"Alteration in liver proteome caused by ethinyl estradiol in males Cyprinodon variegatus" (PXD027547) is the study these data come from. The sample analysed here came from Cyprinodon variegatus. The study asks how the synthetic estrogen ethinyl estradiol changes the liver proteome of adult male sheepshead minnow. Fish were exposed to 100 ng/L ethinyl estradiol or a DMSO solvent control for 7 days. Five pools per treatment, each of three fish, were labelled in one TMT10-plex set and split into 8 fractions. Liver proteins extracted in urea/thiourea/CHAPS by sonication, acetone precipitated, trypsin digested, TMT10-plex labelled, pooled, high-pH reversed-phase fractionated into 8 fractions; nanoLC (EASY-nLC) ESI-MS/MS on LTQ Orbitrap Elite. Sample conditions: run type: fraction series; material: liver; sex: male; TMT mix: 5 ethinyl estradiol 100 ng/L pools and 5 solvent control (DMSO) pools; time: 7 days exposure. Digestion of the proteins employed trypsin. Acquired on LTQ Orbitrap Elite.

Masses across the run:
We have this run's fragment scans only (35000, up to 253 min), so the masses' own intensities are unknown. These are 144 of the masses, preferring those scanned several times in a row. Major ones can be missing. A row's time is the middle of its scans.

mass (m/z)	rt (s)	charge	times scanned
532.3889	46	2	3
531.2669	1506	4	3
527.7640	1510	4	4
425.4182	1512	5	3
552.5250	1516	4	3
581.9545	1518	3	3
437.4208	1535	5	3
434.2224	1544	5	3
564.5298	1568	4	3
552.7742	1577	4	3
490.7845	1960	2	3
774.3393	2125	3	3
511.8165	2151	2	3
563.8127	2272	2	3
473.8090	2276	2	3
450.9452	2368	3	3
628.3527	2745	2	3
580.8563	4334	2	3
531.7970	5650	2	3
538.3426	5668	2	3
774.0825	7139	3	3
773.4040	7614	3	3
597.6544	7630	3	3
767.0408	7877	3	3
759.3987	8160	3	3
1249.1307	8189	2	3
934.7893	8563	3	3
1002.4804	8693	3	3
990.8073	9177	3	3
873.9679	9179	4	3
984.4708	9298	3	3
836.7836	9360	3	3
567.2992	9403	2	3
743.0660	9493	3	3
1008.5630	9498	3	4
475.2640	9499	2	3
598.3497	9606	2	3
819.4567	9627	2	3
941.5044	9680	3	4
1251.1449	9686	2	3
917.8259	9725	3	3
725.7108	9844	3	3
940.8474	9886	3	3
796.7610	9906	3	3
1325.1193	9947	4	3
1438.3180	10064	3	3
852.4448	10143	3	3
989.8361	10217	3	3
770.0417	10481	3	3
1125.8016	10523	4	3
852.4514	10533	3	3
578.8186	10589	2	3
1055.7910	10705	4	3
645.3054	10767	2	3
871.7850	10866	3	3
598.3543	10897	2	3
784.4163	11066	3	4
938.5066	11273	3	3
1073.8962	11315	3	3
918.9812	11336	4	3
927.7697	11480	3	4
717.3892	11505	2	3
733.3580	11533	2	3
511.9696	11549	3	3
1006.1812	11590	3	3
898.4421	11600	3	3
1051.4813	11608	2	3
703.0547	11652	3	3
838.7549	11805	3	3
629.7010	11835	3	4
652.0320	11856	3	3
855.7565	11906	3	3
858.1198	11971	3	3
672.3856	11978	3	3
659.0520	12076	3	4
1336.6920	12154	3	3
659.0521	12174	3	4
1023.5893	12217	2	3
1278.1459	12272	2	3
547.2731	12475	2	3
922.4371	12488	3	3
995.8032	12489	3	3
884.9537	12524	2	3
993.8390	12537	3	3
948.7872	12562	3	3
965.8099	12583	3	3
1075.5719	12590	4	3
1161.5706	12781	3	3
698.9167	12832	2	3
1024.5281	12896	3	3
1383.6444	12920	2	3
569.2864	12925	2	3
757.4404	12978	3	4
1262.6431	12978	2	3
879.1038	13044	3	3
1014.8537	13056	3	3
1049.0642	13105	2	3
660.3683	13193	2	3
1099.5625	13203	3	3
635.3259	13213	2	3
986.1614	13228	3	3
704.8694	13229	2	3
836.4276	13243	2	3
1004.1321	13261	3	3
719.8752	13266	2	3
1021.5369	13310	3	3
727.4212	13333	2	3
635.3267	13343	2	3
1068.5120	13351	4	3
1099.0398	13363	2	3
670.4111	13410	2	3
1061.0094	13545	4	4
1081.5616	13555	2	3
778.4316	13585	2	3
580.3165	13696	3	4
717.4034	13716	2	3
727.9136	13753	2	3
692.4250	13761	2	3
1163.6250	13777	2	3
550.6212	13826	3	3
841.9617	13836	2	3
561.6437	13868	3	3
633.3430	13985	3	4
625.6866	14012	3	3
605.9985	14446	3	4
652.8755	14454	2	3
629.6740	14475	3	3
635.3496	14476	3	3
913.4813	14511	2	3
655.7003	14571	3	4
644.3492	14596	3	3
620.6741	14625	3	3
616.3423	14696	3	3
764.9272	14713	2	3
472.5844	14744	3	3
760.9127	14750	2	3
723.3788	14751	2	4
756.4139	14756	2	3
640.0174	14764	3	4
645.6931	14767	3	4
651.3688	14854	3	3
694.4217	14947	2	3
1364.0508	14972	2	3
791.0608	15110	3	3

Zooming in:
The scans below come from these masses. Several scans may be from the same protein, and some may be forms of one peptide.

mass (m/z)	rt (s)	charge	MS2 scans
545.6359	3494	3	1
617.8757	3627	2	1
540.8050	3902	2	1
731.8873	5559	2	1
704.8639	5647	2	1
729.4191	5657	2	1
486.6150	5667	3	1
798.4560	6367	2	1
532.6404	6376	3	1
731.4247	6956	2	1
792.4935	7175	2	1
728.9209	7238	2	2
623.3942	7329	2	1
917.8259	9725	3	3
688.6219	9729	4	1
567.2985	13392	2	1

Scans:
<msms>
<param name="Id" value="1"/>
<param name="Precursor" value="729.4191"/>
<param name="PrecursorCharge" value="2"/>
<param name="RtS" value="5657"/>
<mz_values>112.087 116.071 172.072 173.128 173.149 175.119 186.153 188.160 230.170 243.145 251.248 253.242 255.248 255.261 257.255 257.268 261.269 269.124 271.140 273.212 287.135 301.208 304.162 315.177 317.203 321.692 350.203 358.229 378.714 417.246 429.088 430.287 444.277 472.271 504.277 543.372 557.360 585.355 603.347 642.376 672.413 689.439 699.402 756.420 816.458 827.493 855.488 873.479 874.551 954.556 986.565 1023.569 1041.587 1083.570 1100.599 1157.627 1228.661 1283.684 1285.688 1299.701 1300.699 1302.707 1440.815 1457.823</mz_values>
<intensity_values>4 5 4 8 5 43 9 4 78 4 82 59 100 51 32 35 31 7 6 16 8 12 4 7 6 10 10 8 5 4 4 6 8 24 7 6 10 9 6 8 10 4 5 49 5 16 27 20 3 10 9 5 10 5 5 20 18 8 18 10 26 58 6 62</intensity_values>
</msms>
Explained peaks:
- y1+ +R, 175.119
- y2+ +E, 304.162
- y3+ +I, 417.246
- y4+ +S, 504.277
- y5+ +V, 603.347
- y8+ +GGV, 816.458
- y9+ +G, 873.479
- y10+ +L, 986.565
- y11+ +N, 1100.599
- y12+ +G, 1157.627
- b1+ +(tmt)-A, 301.208
- b2+ +G, 358.229
- b3+ +N, 472.271
- b4+ +L, 585.355
- b5+ +G, 642.376
- b6+ +G, 699.402
- b7+ +G, 756.420
- b8+ +V, 855.488
- b9+ +V, 954.556
- b10+ +S, 1041.587
- y2-NH3+, 287.135
- y11-NH3+, 1083.570
- b10-H2O+, 1023.569
- a1+, 273.212
- a3+, 444.277
- a4+, 557.360
- a8+, 827.493
- prec+, 1457.823
- int GGG, 172.072
- int GGGV, 271.140
- immonium R-NH3, 112.087
- intact tag, 230.170
Sequence: (tmt)-AGNLGGGVVSIER (very strong, 99%)

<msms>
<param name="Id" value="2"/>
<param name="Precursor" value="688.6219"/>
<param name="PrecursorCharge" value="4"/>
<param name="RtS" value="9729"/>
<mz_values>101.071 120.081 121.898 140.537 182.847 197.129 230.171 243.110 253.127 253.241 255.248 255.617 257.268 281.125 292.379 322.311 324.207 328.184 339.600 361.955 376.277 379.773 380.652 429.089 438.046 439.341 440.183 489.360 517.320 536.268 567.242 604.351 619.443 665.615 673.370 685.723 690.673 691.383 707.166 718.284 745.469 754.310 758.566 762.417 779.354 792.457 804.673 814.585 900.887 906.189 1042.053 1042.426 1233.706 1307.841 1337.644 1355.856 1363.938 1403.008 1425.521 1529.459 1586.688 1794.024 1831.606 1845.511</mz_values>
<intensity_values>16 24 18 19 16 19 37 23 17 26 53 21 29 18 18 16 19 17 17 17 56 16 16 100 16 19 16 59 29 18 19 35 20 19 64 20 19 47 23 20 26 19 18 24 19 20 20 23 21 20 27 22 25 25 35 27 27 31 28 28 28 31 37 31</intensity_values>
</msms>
Explained peaks:
- y1+ +K(tmt), 376.277
- y2+ +I, 489.360
- y4+ +QQ, 745.469
- b3+ +(tmt)-SSL, 517.320
- b4+ +S, 604.351
- b5+ +S, 691.383
- b6+ +A, 762.417
- b11+, 1337.644
- b5-H2O+, 673.370
- immonium Q, 101.071
- immonium F, 120.081
- intact tag, 230.171
Sequence: (tmt)-SSLSSAQADFNQLAELDQQIK(tmt) (strong, 90%)

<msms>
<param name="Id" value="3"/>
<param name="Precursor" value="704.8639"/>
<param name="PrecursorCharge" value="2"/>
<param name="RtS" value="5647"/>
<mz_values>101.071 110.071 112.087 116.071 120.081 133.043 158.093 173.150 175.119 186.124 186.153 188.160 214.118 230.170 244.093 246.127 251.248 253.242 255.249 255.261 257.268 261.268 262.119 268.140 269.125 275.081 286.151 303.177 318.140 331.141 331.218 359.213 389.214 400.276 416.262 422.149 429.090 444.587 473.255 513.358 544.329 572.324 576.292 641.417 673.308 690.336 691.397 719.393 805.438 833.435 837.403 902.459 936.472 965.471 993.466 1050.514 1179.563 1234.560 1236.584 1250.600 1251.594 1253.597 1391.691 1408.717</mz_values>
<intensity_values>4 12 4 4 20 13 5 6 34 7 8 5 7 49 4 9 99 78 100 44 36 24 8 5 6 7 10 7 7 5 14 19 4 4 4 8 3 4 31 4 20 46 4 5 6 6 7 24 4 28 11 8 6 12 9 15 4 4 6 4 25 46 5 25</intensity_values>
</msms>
Explained peaks:
- y1+ +R, 175.119
- y2+ +Q, 303.177
- y3+ +I, 416.262
- y4+ +C(cam), 576.292
- y5+ +N, 690.336
- y6+ +F, 837.403
- y7+ +V, 936.472
- y8+ +N, 1050.514
- b1+ +(tmt)-E, 359.213
- b2+ +N, 473.255
- b3+ +V, 572.324
- b4+ +F, 719.393
- b5+ +N, 833.435
- b6+ +C(cam), 993.466
- y1-NH3+, 158.093
- y2-NH3+, 286.151
- y5-NH3+, 673.308
- a1+, 331.218
- a3+, 544.329
- a4+, 691.397
- a5+, 805.438
- a6+, 965.471
- prec+, 1408.717
- int FNC(cam), 422.149
- immonium Q, 101.071
- immonium R-NH3, 112.087
- immonium F, 120.081
- immonium C(cam), 133.043
- intact tag, 230.170
Sequence: (tmt)-ENVFNC(cam)IQR (very strong, 99%)

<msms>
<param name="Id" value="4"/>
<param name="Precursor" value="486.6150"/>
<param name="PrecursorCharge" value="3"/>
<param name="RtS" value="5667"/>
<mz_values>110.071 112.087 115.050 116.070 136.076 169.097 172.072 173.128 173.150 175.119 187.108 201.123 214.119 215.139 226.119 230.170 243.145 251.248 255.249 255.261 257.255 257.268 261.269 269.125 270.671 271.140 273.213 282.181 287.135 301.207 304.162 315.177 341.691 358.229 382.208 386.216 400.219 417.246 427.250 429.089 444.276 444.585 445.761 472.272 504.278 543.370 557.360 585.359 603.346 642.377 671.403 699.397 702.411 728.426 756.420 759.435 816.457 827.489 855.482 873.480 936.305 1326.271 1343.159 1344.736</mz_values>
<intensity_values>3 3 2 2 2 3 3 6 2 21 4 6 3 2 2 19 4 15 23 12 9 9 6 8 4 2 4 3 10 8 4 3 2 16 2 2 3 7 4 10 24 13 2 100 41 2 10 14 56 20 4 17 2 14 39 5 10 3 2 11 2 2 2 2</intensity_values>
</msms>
Same neutral mass as scan 1, in a different charge state and at about the same time. Shared peaks include that scan's b8+, y1+, y2+, y3+, y4+, y5+, y8+ and y9+.
Explained peaks:
- y1+ +R, 175.119
- y2+ +E, 304.162
- y3+ +I, 417.246
- y4+ +S, 504.278
- y5+ +V, 603.346
- y6+ +V, 702.411
- y7+ +G, 759.435
- y8+ +G, 816.457
- y9+ +G, 873.480
- b1+ +(tmt)-A, 301.207
- b2+ +G, 358.229
- b3+ +N, 472.272
- b4+ +L, 585.359
- b5+ +G, 642.377
- b6+ +G, 699.397
- b7+ +G, 756.420
- b8+ +V, 855.482
- y2-NH3+, 287.135
- y3-NH3+, 400.219
- a1+, 273.213
- a3+, 444.276
- a4+, 557.360
- a6+, 671.403
- a7+, 728.426
- a8+, 827.489
- int GG, 115.050
- int VS-H2O, 169.097
- int GN, 172.072
- int SI-CO, 173.128
- int VS, 187.108
- int SI, 201.123
- int GGV, 214.119
- int GGGV, 271.140
- immonium R-NH3, 112.087
- intact tag, 230.170
Sequence: (tmt)-AGNLGGGVVSIER (very strong, 99%)

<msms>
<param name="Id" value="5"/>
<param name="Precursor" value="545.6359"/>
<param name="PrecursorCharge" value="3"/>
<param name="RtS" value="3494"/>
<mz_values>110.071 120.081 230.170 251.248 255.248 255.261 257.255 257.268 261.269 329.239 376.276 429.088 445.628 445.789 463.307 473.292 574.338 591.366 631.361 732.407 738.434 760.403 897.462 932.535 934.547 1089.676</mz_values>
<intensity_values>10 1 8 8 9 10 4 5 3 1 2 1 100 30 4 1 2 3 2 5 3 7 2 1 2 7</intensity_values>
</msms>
Explained peaks:
- y1+ +K(tmt), 376.276
- y2+ +S, 463.307
- y3+ +Q, 591.366
- y4+ +F, 738.434
- b1+ +(tmt)-V, 329.239
- b3+ +SG, 473.292
- b4+ +T, 574.338
- b5+ +G, 631.361
- b6+ +E, 760.403
- b7+ +H, 897.462
- a6+, 732.407
- immonium H, 110.071
- immonium F, 120.081
- intact tag, 230.170
Sequence: (tmt)-VSGTGEHFQSK(tmt) (very strong, 99%)

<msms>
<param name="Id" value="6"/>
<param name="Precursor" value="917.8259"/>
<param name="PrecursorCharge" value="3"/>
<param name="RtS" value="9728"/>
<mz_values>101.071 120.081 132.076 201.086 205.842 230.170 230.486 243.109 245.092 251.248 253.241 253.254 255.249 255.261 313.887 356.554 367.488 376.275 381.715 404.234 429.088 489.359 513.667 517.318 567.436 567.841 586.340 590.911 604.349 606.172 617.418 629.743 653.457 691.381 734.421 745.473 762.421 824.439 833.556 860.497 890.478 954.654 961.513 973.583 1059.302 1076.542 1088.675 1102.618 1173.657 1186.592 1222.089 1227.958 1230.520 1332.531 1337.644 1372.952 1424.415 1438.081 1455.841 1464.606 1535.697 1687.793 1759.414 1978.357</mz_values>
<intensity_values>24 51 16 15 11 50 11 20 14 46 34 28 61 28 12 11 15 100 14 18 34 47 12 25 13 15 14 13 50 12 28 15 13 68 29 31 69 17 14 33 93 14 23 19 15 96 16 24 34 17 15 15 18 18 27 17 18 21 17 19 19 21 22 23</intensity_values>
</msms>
The same neutral mass as scan 2, in a different charge state and at about the same time. Shared peaks include scan 2's b3+, b4+, b5+, b6+, b11+, y1+, y2+ and y4+.
Explained peaks:
- y1+ +K(tmt), 376.275
- y2+ +I, 489.359
- y3+ +Q, 617.418
- y4+ +Q, 745.473
- y5+ +D, 860.497
- y6+ +L, 973.583
- y7+ +E, 1102.618
- y8+ +A, 1173.657
- b2+ +(tmt)-SS, 404.234
- b3+ +L, 517.318
- b4+ +S, 604.349
- b5+ +S, 691.381
- b6+ +A, 762.421
- b7+ +Q, 890.478
- b8+ +A, 961.513
- b9+ +D, 1076.542
- b11+ +FN, 1337.644
- b4-H2O+, 586.340
- a6+, 734.421
- int AE, 201.086
- int NQ, 243.109
- immonium Q, 101.071
- immonium F, 120.081
- intact tag, 230.170
Sequence: (tmt)-SSLSSAQADFNQLAELDQQIK(tmt) (very strong, 99%)

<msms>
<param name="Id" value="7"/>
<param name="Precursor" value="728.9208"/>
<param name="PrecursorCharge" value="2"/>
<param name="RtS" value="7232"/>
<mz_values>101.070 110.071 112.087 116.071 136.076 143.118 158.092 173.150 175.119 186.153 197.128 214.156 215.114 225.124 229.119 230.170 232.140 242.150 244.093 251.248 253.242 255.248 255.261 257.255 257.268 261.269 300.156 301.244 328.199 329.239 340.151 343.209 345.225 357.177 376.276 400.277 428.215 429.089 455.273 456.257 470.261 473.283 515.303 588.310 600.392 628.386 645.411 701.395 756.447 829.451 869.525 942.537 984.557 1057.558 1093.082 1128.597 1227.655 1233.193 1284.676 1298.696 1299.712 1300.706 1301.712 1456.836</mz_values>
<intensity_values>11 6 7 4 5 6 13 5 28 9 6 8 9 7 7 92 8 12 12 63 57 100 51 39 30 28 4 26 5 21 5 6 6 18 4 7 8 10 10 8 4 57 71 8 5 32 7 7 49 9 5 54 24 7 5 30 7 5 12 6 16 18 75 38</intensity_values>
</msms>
Explained peaks:
- y1+ +R, 175.119
- y2+ +G, 232.140
- y3+ +L, 345.225
- y4+ +Q, 473.283
- y5+ +D, 588.310
- y6+ +I, 701.395
- y7+ +Q, 829.451
- y8+ +L, 942.537
- y9+ +D, 1057.558
- y10+ +A, 1128.597
- b1+ +(tmt)-V, 329.239
- b2+ +A, 400.277
- b3+ +D, 515.303
- b4+ +L, 628.386
- b5+ +Q, 756.447
- b6+ +I, 869.525
- b7+ +D, 984.557
- y1-NH3+, 158.092
- y2-NH3+, 215.114
- y3-NH3+, 328.199
- y4-H2O+, 455.273
- y4-NH3+, 456.257
- a1+, 301.244
- a4+, 600.392
- prec+, 1456.836
- int ADL, 300.156
- int DLQ, 357.177
- int ADLQ, 428.215
- int DLQI, 470.261
- immonium Q, 101.070
- immonium R-NH3, 112.087
- intact tag, 230.170
Sequence: (tmt)-VADLQIDQLGR (very strong, 99%)

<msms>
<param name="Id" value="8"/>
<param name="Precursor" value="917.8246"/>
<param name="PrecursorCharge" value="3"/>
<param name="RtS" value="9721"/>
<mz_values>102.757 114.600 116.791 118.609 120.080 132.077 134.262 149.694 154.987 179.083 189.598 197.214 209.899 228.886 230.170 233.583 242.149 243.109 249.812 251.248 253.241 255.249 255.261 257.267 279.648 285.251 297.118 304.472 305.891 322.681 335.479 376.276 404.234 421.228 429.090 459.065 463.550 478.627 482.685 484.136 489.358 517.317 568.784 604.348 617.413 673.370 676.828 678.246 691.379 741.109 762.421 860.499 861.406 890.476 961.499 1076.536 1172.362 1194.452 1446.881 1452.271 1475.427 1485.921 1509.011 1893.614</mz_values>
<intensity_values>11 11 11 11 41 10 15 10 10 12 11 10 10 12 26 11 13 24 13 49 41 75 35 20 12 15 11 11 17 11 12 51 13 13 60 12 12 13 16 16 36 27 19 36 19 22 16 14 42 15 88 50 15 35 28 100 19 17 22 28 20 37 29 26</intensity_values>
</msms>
The same precursor as scan 6 and at about the same time. The peaks in common include that scan's b6+, b7+, b8+, b9+, y1+, y2+, y3+ and y5+.
Explained peaks:
- y1+ +K(tmt), 376.276
- y2+ +I, 489.358
- y3+ +Q, 617.413
- y5+ +DQ, 860.499
- b2+ +(tmt)-SS, 404.234
- b3+ +L, 517.317
- b4+ +S, 604.348
- b5+ +S, 691.379
- b6+ +A, 762.421
- b7+ +Q, 890.476
- b8+ +A, 961.499
- b9+ +D, 1076.536
- b5-H2O+, 673.370
- immonium F, 120.080
- intact tag, 230.170
Sequence: (tmt)-SSLSSAQADFNQLAELDQQIK(tmt) (very strong, 99%)

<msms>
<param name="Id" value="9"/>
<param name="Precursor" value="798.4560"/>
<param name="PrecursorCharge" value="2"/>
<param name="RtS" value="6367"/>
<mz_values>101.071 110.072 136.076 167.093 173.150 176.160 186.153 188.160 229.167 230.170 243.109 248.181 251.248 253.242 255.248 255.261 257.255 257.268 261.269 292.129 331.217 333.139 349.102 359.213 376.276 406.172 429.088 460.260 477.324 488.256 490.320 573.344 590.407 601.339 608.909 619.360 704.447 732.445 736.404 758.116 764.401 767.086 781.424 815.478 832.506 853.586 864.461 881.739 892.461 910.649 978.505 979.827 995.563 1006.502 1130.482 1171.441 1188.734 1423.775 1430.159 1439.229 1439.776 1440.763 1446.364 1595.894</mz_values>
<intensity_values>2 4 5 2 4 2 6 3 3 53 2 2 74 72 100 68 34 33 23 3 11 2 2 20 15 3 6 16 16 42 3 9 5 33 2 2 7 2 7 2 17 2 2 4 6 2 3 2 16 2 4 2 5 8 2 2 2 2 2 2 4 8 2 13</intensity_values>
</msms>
Explained peaks:
- y1+ +K(tmt), 376.276
- y2+ +T, 477.324
- y3+ +L, 590.407
- y4+ +N, 704.447
- y5+ +Q, 832.506
- y6+ +Y, 995.563
- b1+ +(tmt)-E, 359.213
- b2+ +E, 488.256
- b3+ +L, 601.339
- b4+ +Y, 764.401
- b5+ +Q, 892.461
- b6+ +N, 1006.502
- y5-NH3+, 815.478
- a1+, 331.217
- a2+, 460.260
- a3+, 573.344
- a4+, 736.404
- a5+, 864.461
- a6+, 978.505
- prec+, 1595.894
- int YQN, 406.172
- immonium Q, 101.071
- immonium Y, 136.076
- intact tag, 230.170
Sequence: (tmt)-EELYQNLTK(tmt) (very strong, 99%)

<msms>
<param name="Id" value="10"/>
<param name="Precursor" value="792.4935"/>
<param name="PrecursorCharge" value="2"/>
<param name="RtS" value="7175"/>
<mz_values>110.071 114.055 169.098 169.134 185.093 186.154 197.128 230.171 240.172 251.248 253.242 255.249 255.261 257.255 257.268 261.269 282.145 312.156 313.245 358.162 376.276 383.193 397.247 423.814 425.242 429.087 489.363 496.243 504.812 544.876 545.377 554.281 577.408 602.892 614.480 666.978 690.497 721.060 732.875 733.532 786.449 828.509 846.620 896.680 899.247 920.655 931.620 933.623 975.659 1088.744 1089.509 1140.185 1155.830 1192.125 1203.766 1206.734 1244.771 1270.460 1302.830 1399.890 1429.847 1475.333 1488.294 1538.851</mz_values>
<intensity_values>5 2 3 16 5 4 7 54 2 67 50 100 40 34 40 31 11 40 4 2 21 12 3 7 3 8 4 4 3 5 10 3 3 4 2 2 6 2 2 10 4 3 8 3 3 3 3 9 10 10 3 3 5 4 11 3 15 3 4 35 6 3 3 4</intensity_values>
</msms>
Explained peaks:
- y1+ +K(tmt), 376.276
- y2+ +K(tmt), 733.532
- y3+ +L, 846.620
- y4+ +E, 975.659
- y5+ +L, 1088.744
- y5++, 544.876
- y6+ +D, 1203.766
- y7+ +V, 1302.830
- y8+ +P, 1399.890
- b1+ +(ac)-A, 114.055
- b2+ +A, 185.093
- b3+ +P, 282.145
- b5+ +VD, 496.243
- intact tag, 230.171
Sequence: (ac)-AAPVDLELK(tmt)K(tmt) (very strong, 99%)

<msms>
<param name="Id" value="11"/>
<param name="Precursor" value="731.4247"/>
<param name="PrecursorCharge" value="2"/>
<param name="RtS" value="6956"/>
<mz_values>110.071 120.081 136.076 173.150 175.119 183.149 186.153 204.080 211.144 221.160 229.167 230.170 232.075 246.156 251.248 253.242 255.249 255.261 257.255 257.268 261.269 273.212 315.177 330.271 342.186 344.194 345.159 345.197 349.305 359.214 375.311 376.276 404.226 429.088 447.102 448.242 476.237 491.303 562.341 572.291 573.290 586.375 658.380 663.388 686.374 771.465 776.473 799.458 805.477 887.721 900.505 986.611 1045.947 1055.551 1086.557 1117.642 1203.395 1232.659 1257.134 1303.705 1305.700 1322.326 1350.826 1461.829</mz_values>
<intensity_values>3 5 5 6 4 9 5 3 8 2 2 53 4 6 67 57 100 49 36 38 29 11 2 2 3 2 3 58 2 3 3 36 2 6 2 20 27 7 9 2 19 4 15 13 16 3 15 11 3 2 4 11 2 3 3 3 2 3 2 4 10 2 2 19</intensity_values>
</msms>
Explained peaks:
- y1+ +K(tmt), 376.276
- y2+ +D, 491.303
- y3+ +A, 562.341
- y4+ +T, 663.388
- y5+ +L, 776.473
- y7+ +PI, 986.611
- y8+ +M, 1117.642
- b1+ +(tmt)-D, 345.197
- b2+ +M, 476.237
- b3+ +P, 573.290
- b4+ +I, 686.374
- b5+ +L, 799.458
- b6+ +T, 900.505
- a2+, 448.242
- a4+, 658.380
- a5+, 771.465
- prec+, 1461.829
- int MPI, 342.186
- intact tag, 230.170
Sequence: (tmt)-DMPILTADK(tmt) (very strong, 99%)

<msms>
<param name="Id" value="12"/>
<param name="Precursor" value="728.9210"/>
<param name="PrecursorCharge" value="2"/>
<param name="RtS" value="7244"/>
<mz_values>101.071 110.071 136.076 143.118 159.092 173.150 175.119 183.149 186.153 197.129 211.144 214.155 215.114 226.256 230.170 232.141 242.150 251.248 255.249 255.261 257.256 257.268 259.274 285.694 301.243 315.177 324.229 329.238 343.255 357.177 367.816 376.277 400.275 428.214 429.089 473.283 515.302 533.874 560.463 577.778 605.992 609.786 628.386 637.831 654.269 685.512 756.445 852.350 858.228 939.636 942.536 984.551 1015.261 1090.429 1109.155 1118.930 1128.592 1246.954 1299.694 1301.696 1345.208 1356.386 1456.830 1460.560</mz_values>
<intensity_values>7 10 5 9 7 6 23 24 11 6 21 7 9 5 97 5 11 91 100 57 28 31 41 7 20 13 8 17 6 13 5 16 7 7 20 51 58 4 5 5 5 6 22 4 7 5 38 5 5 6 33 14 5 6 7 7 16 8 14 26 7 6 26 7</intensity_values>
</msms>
The same precursor as scan 7 and at about the same time. Recurring here: that scan's b4+, b5+, b7+, y1+, y2+, y4+, y8+ and y10+.
Explained peaks:
- y1+ +R, 175.119
- y2+ +G, 232.141
- y4+ +QL, 473.283
- y8+, 942.536
- y10+ +AD, 1128.592
- b1+ +(tmt)-V, 329.238
- b2+ +A, 400.275
- b3+ +D, 515.302
- b4+ +L, 628.386
- b5+ +Q, 756.445
- b7+ +ID, 984.551
- y2-NH3+, 215.114
- a1+, 301.243
- prec+, 1456.830
- int DLQ, 357.177
- int ADLQ, 428.214
- immonium Q, 101.071
- intact tag, 230.170
Sequence: (tmt)-VADLQIDQLGR (very strong, 99%)

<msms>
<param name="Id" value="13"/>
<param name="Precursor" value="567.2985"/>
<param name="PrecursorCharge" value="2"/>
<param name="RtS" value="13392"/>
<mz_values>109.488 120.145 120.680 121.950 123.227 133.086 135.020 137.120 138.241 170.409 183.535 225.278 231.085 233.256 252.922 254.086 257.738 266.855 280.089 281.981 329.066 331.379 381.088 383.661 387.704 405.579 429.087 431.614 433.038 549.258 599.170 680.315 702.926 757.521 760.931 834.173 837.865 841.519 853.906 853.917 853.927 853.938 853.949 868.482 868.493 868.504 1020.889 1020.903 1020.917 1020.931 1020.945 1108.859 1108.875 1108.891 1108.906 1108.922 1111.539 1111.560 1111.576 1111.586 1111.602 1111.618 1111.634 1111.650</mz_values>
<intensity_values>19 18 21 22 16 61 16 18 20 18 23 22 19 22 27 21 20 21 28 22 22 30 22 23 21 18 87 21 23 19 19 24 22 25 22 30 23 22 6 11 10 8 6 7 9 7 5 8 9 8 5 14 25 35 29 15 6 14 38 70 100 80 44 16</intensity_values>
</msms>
Explained peaks: nothing assigned
Sequence: not identified

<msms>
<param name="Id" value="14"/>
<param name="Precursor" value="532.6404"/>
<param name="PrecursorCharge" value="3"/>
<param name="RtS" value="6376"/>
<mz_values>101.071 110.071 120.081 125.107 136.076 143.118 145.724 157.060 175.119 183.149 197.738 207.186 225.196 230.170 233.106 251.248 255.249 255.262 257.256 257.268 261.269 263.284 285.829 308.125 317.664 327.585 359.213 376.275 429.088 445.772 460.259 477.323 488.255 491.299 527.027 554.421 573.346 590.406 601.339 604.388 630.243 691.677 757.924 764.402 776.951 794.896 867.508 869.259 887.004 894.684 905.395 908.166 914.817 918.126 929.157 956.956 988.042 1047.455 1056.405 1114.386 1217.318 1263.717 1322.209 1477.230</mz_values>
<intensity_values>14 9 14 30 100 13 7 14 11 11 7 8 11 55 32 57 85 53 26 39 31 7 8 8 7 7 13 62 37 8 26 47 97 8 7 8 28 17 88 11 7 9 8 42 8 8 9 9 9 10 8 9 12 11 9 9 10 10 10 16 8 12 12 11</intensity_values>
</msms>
Same neutral mass as scan 9, in a different charge state and at about the same time. The peaks in common include that scan's b1+, b2+, b3+, b4+, y1+, y2+ and y3+.
Explained peaks:
- y1+ +K(tmt), 376.275
- y2+ +T, 477.323
- y3+ +L, 590.406
- b1+ +(tmt)-E, 359.213
- b2+ +E, 488.255
- b3+ +L, 601.339
- b4+ +Y, 764.402
- a2+, 460.259
- a3+, 573.346
- immonium Q, 101.071
- immonium Y, 136.076
- intact tag, 230.170
Sequence: (tmt)-EELYQNLTK(tmt) (very strong, 99%)

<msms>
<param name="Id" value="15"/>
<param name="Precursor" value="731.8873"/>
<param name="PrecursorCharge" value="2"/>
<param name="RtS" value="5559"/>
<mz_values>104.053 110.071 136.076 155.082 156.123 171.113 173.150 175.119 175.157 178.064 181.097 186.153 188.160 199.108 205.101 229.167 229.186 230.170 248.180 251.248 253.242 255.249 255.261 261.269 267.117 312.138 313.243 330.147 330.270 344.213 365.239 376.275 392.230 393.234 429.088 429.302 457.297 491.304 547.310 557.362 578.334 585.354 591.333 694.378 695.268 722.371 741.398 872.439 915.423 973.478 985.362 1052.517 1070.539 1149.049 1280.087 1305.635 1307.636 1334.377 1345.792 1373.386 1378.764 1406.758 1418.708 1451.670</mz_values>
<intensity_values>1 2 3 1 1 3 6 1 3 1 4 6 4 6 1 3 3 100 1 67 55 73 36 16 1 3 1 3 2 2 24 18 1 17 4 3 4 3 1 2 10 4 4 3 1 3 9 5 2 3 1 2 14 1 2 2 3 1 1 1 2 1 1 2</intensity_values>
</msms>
Explained peaks:
- y1+ +K(tmt), 376.275
- y2+ +D, 491.304
- y3+ +S, 578.334
- y4+ +Y, 741.398
- y5+ +M, 872.439
- y6+ +T, 973.478
- y7+ +P, 1070.539
- b1+ +(tmt)-Y, 393.234
- b3+ +PT, 591.333
- b4+ +M, 722.371
- a1+, 365.239
- a4+, 694.378
- int PTM-H2O, 312.138
- int PTM, 330.147
- int PTMYSD, 695.268
- immonium M, 104.053
- immonium Y, 136.076
- intact tag, 230.170
Sequence: (tmt)-YPTMYSDK(tmt) (very strong, 99%)

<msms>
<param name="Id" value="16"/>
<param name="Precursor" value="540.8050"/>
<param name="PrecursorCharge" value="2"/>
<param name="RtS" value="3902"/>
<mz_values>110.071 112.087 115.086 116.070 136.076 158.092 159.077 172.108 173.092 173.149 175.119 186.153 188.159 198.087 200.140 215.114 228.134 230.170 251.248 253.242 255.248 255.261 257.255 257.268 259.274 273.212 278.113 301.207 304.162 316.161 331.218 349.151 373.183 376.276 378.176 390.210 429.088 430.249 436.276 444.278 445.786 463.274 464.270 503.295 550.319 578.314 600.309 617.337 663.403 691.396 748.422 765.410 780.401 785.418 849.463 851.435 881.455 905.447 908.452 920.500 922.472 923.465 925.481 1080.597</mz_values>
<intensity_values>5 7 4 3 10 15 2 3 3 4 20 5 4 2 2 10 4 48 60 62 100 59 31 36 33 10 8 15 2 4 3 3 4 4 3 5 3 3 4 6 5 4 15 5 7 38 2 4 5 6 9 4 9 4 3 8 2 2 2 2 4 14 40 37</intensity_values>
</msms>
Explained peaks:
- y1+ +R, 175.119
- y4+ +GTG, 390.210
- y5+ +L, 503.295
- y6+ +N, 617.337
- y7+ +Y, 780.401
- b1+ +(tmt)-A, 301.207
- b2+ +Y, 464.270
- b3+ +N, 578.314
- b4+ +L, 691.396
- b5+ +G, 748.422
- b6+ +T, 849.463
- y1-NH3+, 158.092
- y2-NH3+, 215.114
- y3-NH3+, 316.161
- y4-NH3+, 373.183
- y6-NH3+, 600.309
- a1+, 273.212
- a2+, 436.276
- a3+, 550.319
- a4+, 663.403
- prec+, 1080.597
- immonium R-NH3, 112.087
- immonium Y, 136.076
- intact tag, 230.170
Sequence: (tmt)-AYNLGTGR (very strong, 99%)

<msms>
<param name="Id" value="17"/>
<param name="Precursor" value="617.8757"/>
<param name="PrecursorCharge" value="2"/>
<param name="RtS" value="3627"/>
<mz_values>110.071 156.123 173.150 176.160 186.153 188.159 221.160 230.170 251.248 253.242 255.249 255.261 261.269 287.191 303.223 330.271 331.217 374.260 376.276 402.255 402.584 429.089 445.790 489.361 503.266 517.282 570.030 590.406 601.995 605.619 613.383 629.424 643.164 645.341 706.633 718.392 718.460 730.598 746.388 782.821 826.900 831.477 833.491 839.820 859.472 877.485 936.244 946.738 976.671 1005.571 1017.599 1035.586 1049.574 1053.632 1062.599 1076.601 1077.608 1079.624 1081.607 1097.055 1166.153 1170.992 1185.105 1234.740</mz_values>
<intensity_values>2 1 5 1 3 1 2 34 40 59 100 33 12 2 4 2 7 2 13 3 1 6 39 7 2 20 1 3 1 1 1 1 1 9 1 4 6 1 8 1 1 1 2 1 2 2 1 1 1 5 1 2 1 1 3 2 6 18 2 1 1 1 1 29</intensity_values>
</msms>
Explained peaks:
- y1+ +K(tmt), 376.276
- y2+ +I, 489.361
- y3+ +T, 590.406
- y4+ +Q, 718.460
- y5+ +D, 833.491
- b1+ +(tmt)-T, 331.217
- b2+ +A, 402.255
- b3+ +D, 517.282
- b4+ +Q, 645.341
- b5+ +T, 746.388
- b6+ +I, 859.472
- a1+, 303.223
- a2+, 374.260
- a5+, 718.392
- a6+, 831.477
- prec+, 1234.740
- intact tag, 230.170
Sequence: (tmt)-TADQTIK(tmt) (very strong, 99%)

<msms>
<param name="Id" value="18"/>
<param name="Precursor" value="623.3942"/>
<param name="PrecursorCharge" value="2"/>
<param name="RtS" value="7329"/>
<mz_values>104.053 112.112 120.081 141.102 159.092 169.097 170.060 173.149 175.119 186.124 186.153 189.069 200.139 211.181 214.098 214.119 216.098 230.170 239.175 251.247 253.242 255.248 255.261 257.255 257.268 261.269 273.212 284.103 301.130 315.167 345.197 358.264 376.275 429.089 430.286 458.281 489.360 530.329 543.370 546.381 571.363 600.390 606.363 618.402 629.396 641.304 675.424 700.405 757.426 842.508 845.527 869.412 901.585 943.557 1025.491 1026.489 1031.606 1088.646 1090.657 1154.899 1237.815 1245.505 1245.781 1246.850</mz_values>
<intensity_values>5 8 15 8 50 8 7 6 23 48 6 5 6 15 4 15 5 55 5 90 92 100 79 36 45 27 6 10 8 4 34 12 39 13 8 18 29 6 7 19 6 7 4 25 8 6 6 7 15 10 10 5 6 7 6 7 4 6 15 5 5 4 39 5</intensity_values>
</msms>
Explained peaks:
- y1+ +K(tmt), 376.275
- y2+ +I, 489.360
- y3+ +G, 546.381
- y4+ +E, 675.424
- y6+ +LL, 901.585
- b1+ +(tmt)-D, 345.197
- b2+ +L, 458.281
- b3+ +L, 571.363
- b4+ +E, 700.405
- b5+ +G, 757.426
- y1-H2O+, 358.264
- a2+, 430.286
- a3+, 543.370
- prec+, 1245.781
- intact tag, 230.170
Sequence: (tmt)-DLLEGIK(tmt) (strong, 90%)

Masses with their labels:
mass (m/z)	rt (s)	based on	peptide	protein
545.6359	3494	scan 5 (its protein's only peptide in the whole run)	(tmt)-VSGTGEHFQSK(tmt)	NADH dehydrogenase [ubiquinone] 1 alpha subcomplex subunit 1 (A0A3Q2CFH0) (rests on one peptide)
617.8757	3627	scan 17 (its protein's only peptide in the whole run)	(tmt)-TADQTIK(tmt)	Sepiapterin reductase (A0A3Q2CKN0) (rests on one peptide)
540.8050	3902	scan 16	(tmt)-AYNLGTGR	UDP-glucose 4-epimerase (A0A3Q2FNY4)
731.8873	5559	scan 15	(tmt)-YPTMYSDK(tmt)	Glutathione S-transferase 3, mitochondrial (A0A3Q2DCQ5)
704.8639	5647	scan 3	(tmt)-ENVFNC(cam)IQR	Glutathione S-transferase 3, mitochondrial (A0A3Q2DCQ5)
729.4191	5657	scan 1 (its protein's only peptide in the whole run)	(tmt)-AGNLGGGVVSIER	Large ribosomal subunit protein eL22 (A0A3Q2EI00) (rests on one peptide)
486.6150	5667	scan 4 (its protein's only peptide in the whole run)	(tmt)-AGNLGGGVVSIER	Large ribosomal subunit protein eL22 (A0A3Q2EI00) (rests on one peptide)
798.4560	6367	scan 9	(tmt)-EELYQNLTK(tmt)	EF-hand domain-containing protein (A0A3Q2FM16)
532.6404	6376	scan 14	(tmt)-EELYQNLTK(tmt)	EF-hand domain-containing protein (A0A3Q2FM16)
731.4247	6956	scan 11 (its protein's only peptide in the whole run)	(tmt)-DMPILTADK(tmt)	Transmembrane 6 superfamily member 2a (A0A3Q2CFS2) (rests on one peptide)
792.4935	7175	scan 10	(ac)-AAPVDLELK(tmt)K(tmt)	Prefoldin subunit 1 (A0A3Q2D4U3)
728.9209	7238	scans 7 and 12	(tmt)-VADLQIDQLGR	Prefoldin subunit 1 (A0A3Q2D4U3)
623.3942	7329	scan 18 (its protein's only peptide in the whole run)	(tmt)-DLLEGIK(tmt)	Lactamase, beta (A0A3Q2D5U5) (rests on one peptide)
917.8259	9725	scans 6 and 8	(tmt)-SSLSSAQADFNQLAELDQQIK(tmt)	EF-hand domain-containing protein (A0A3Q2FM16)
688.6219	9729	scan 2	(tmt)-SSLSSAQADFNQLAELDQQIK(tmt)	EF-hand domain-containing protein (A0A3Q2FM16)
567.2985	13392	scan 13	unknown	-

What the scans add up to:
- Scans 2, 6, 8, 9 and 14: 2 peptides of EF-hand domain-containing protein (A0A3Q2FM16). These scans cover residues 92-112 and 358-366 of its 403 residues.
- Scans 3 and 15: 2 peptides of Glutathione S-transferase 3, mitochondrial (A0A3Q2DCQ5). These scans cover residues 43-59 of its 140 residues.
- Scans 7, 10 and 12: 2 peptides of Prefoldin subunit 1 (A0A3Q2D4U3). These scans cover residues 2-11 and 29-39 of its 122 residues.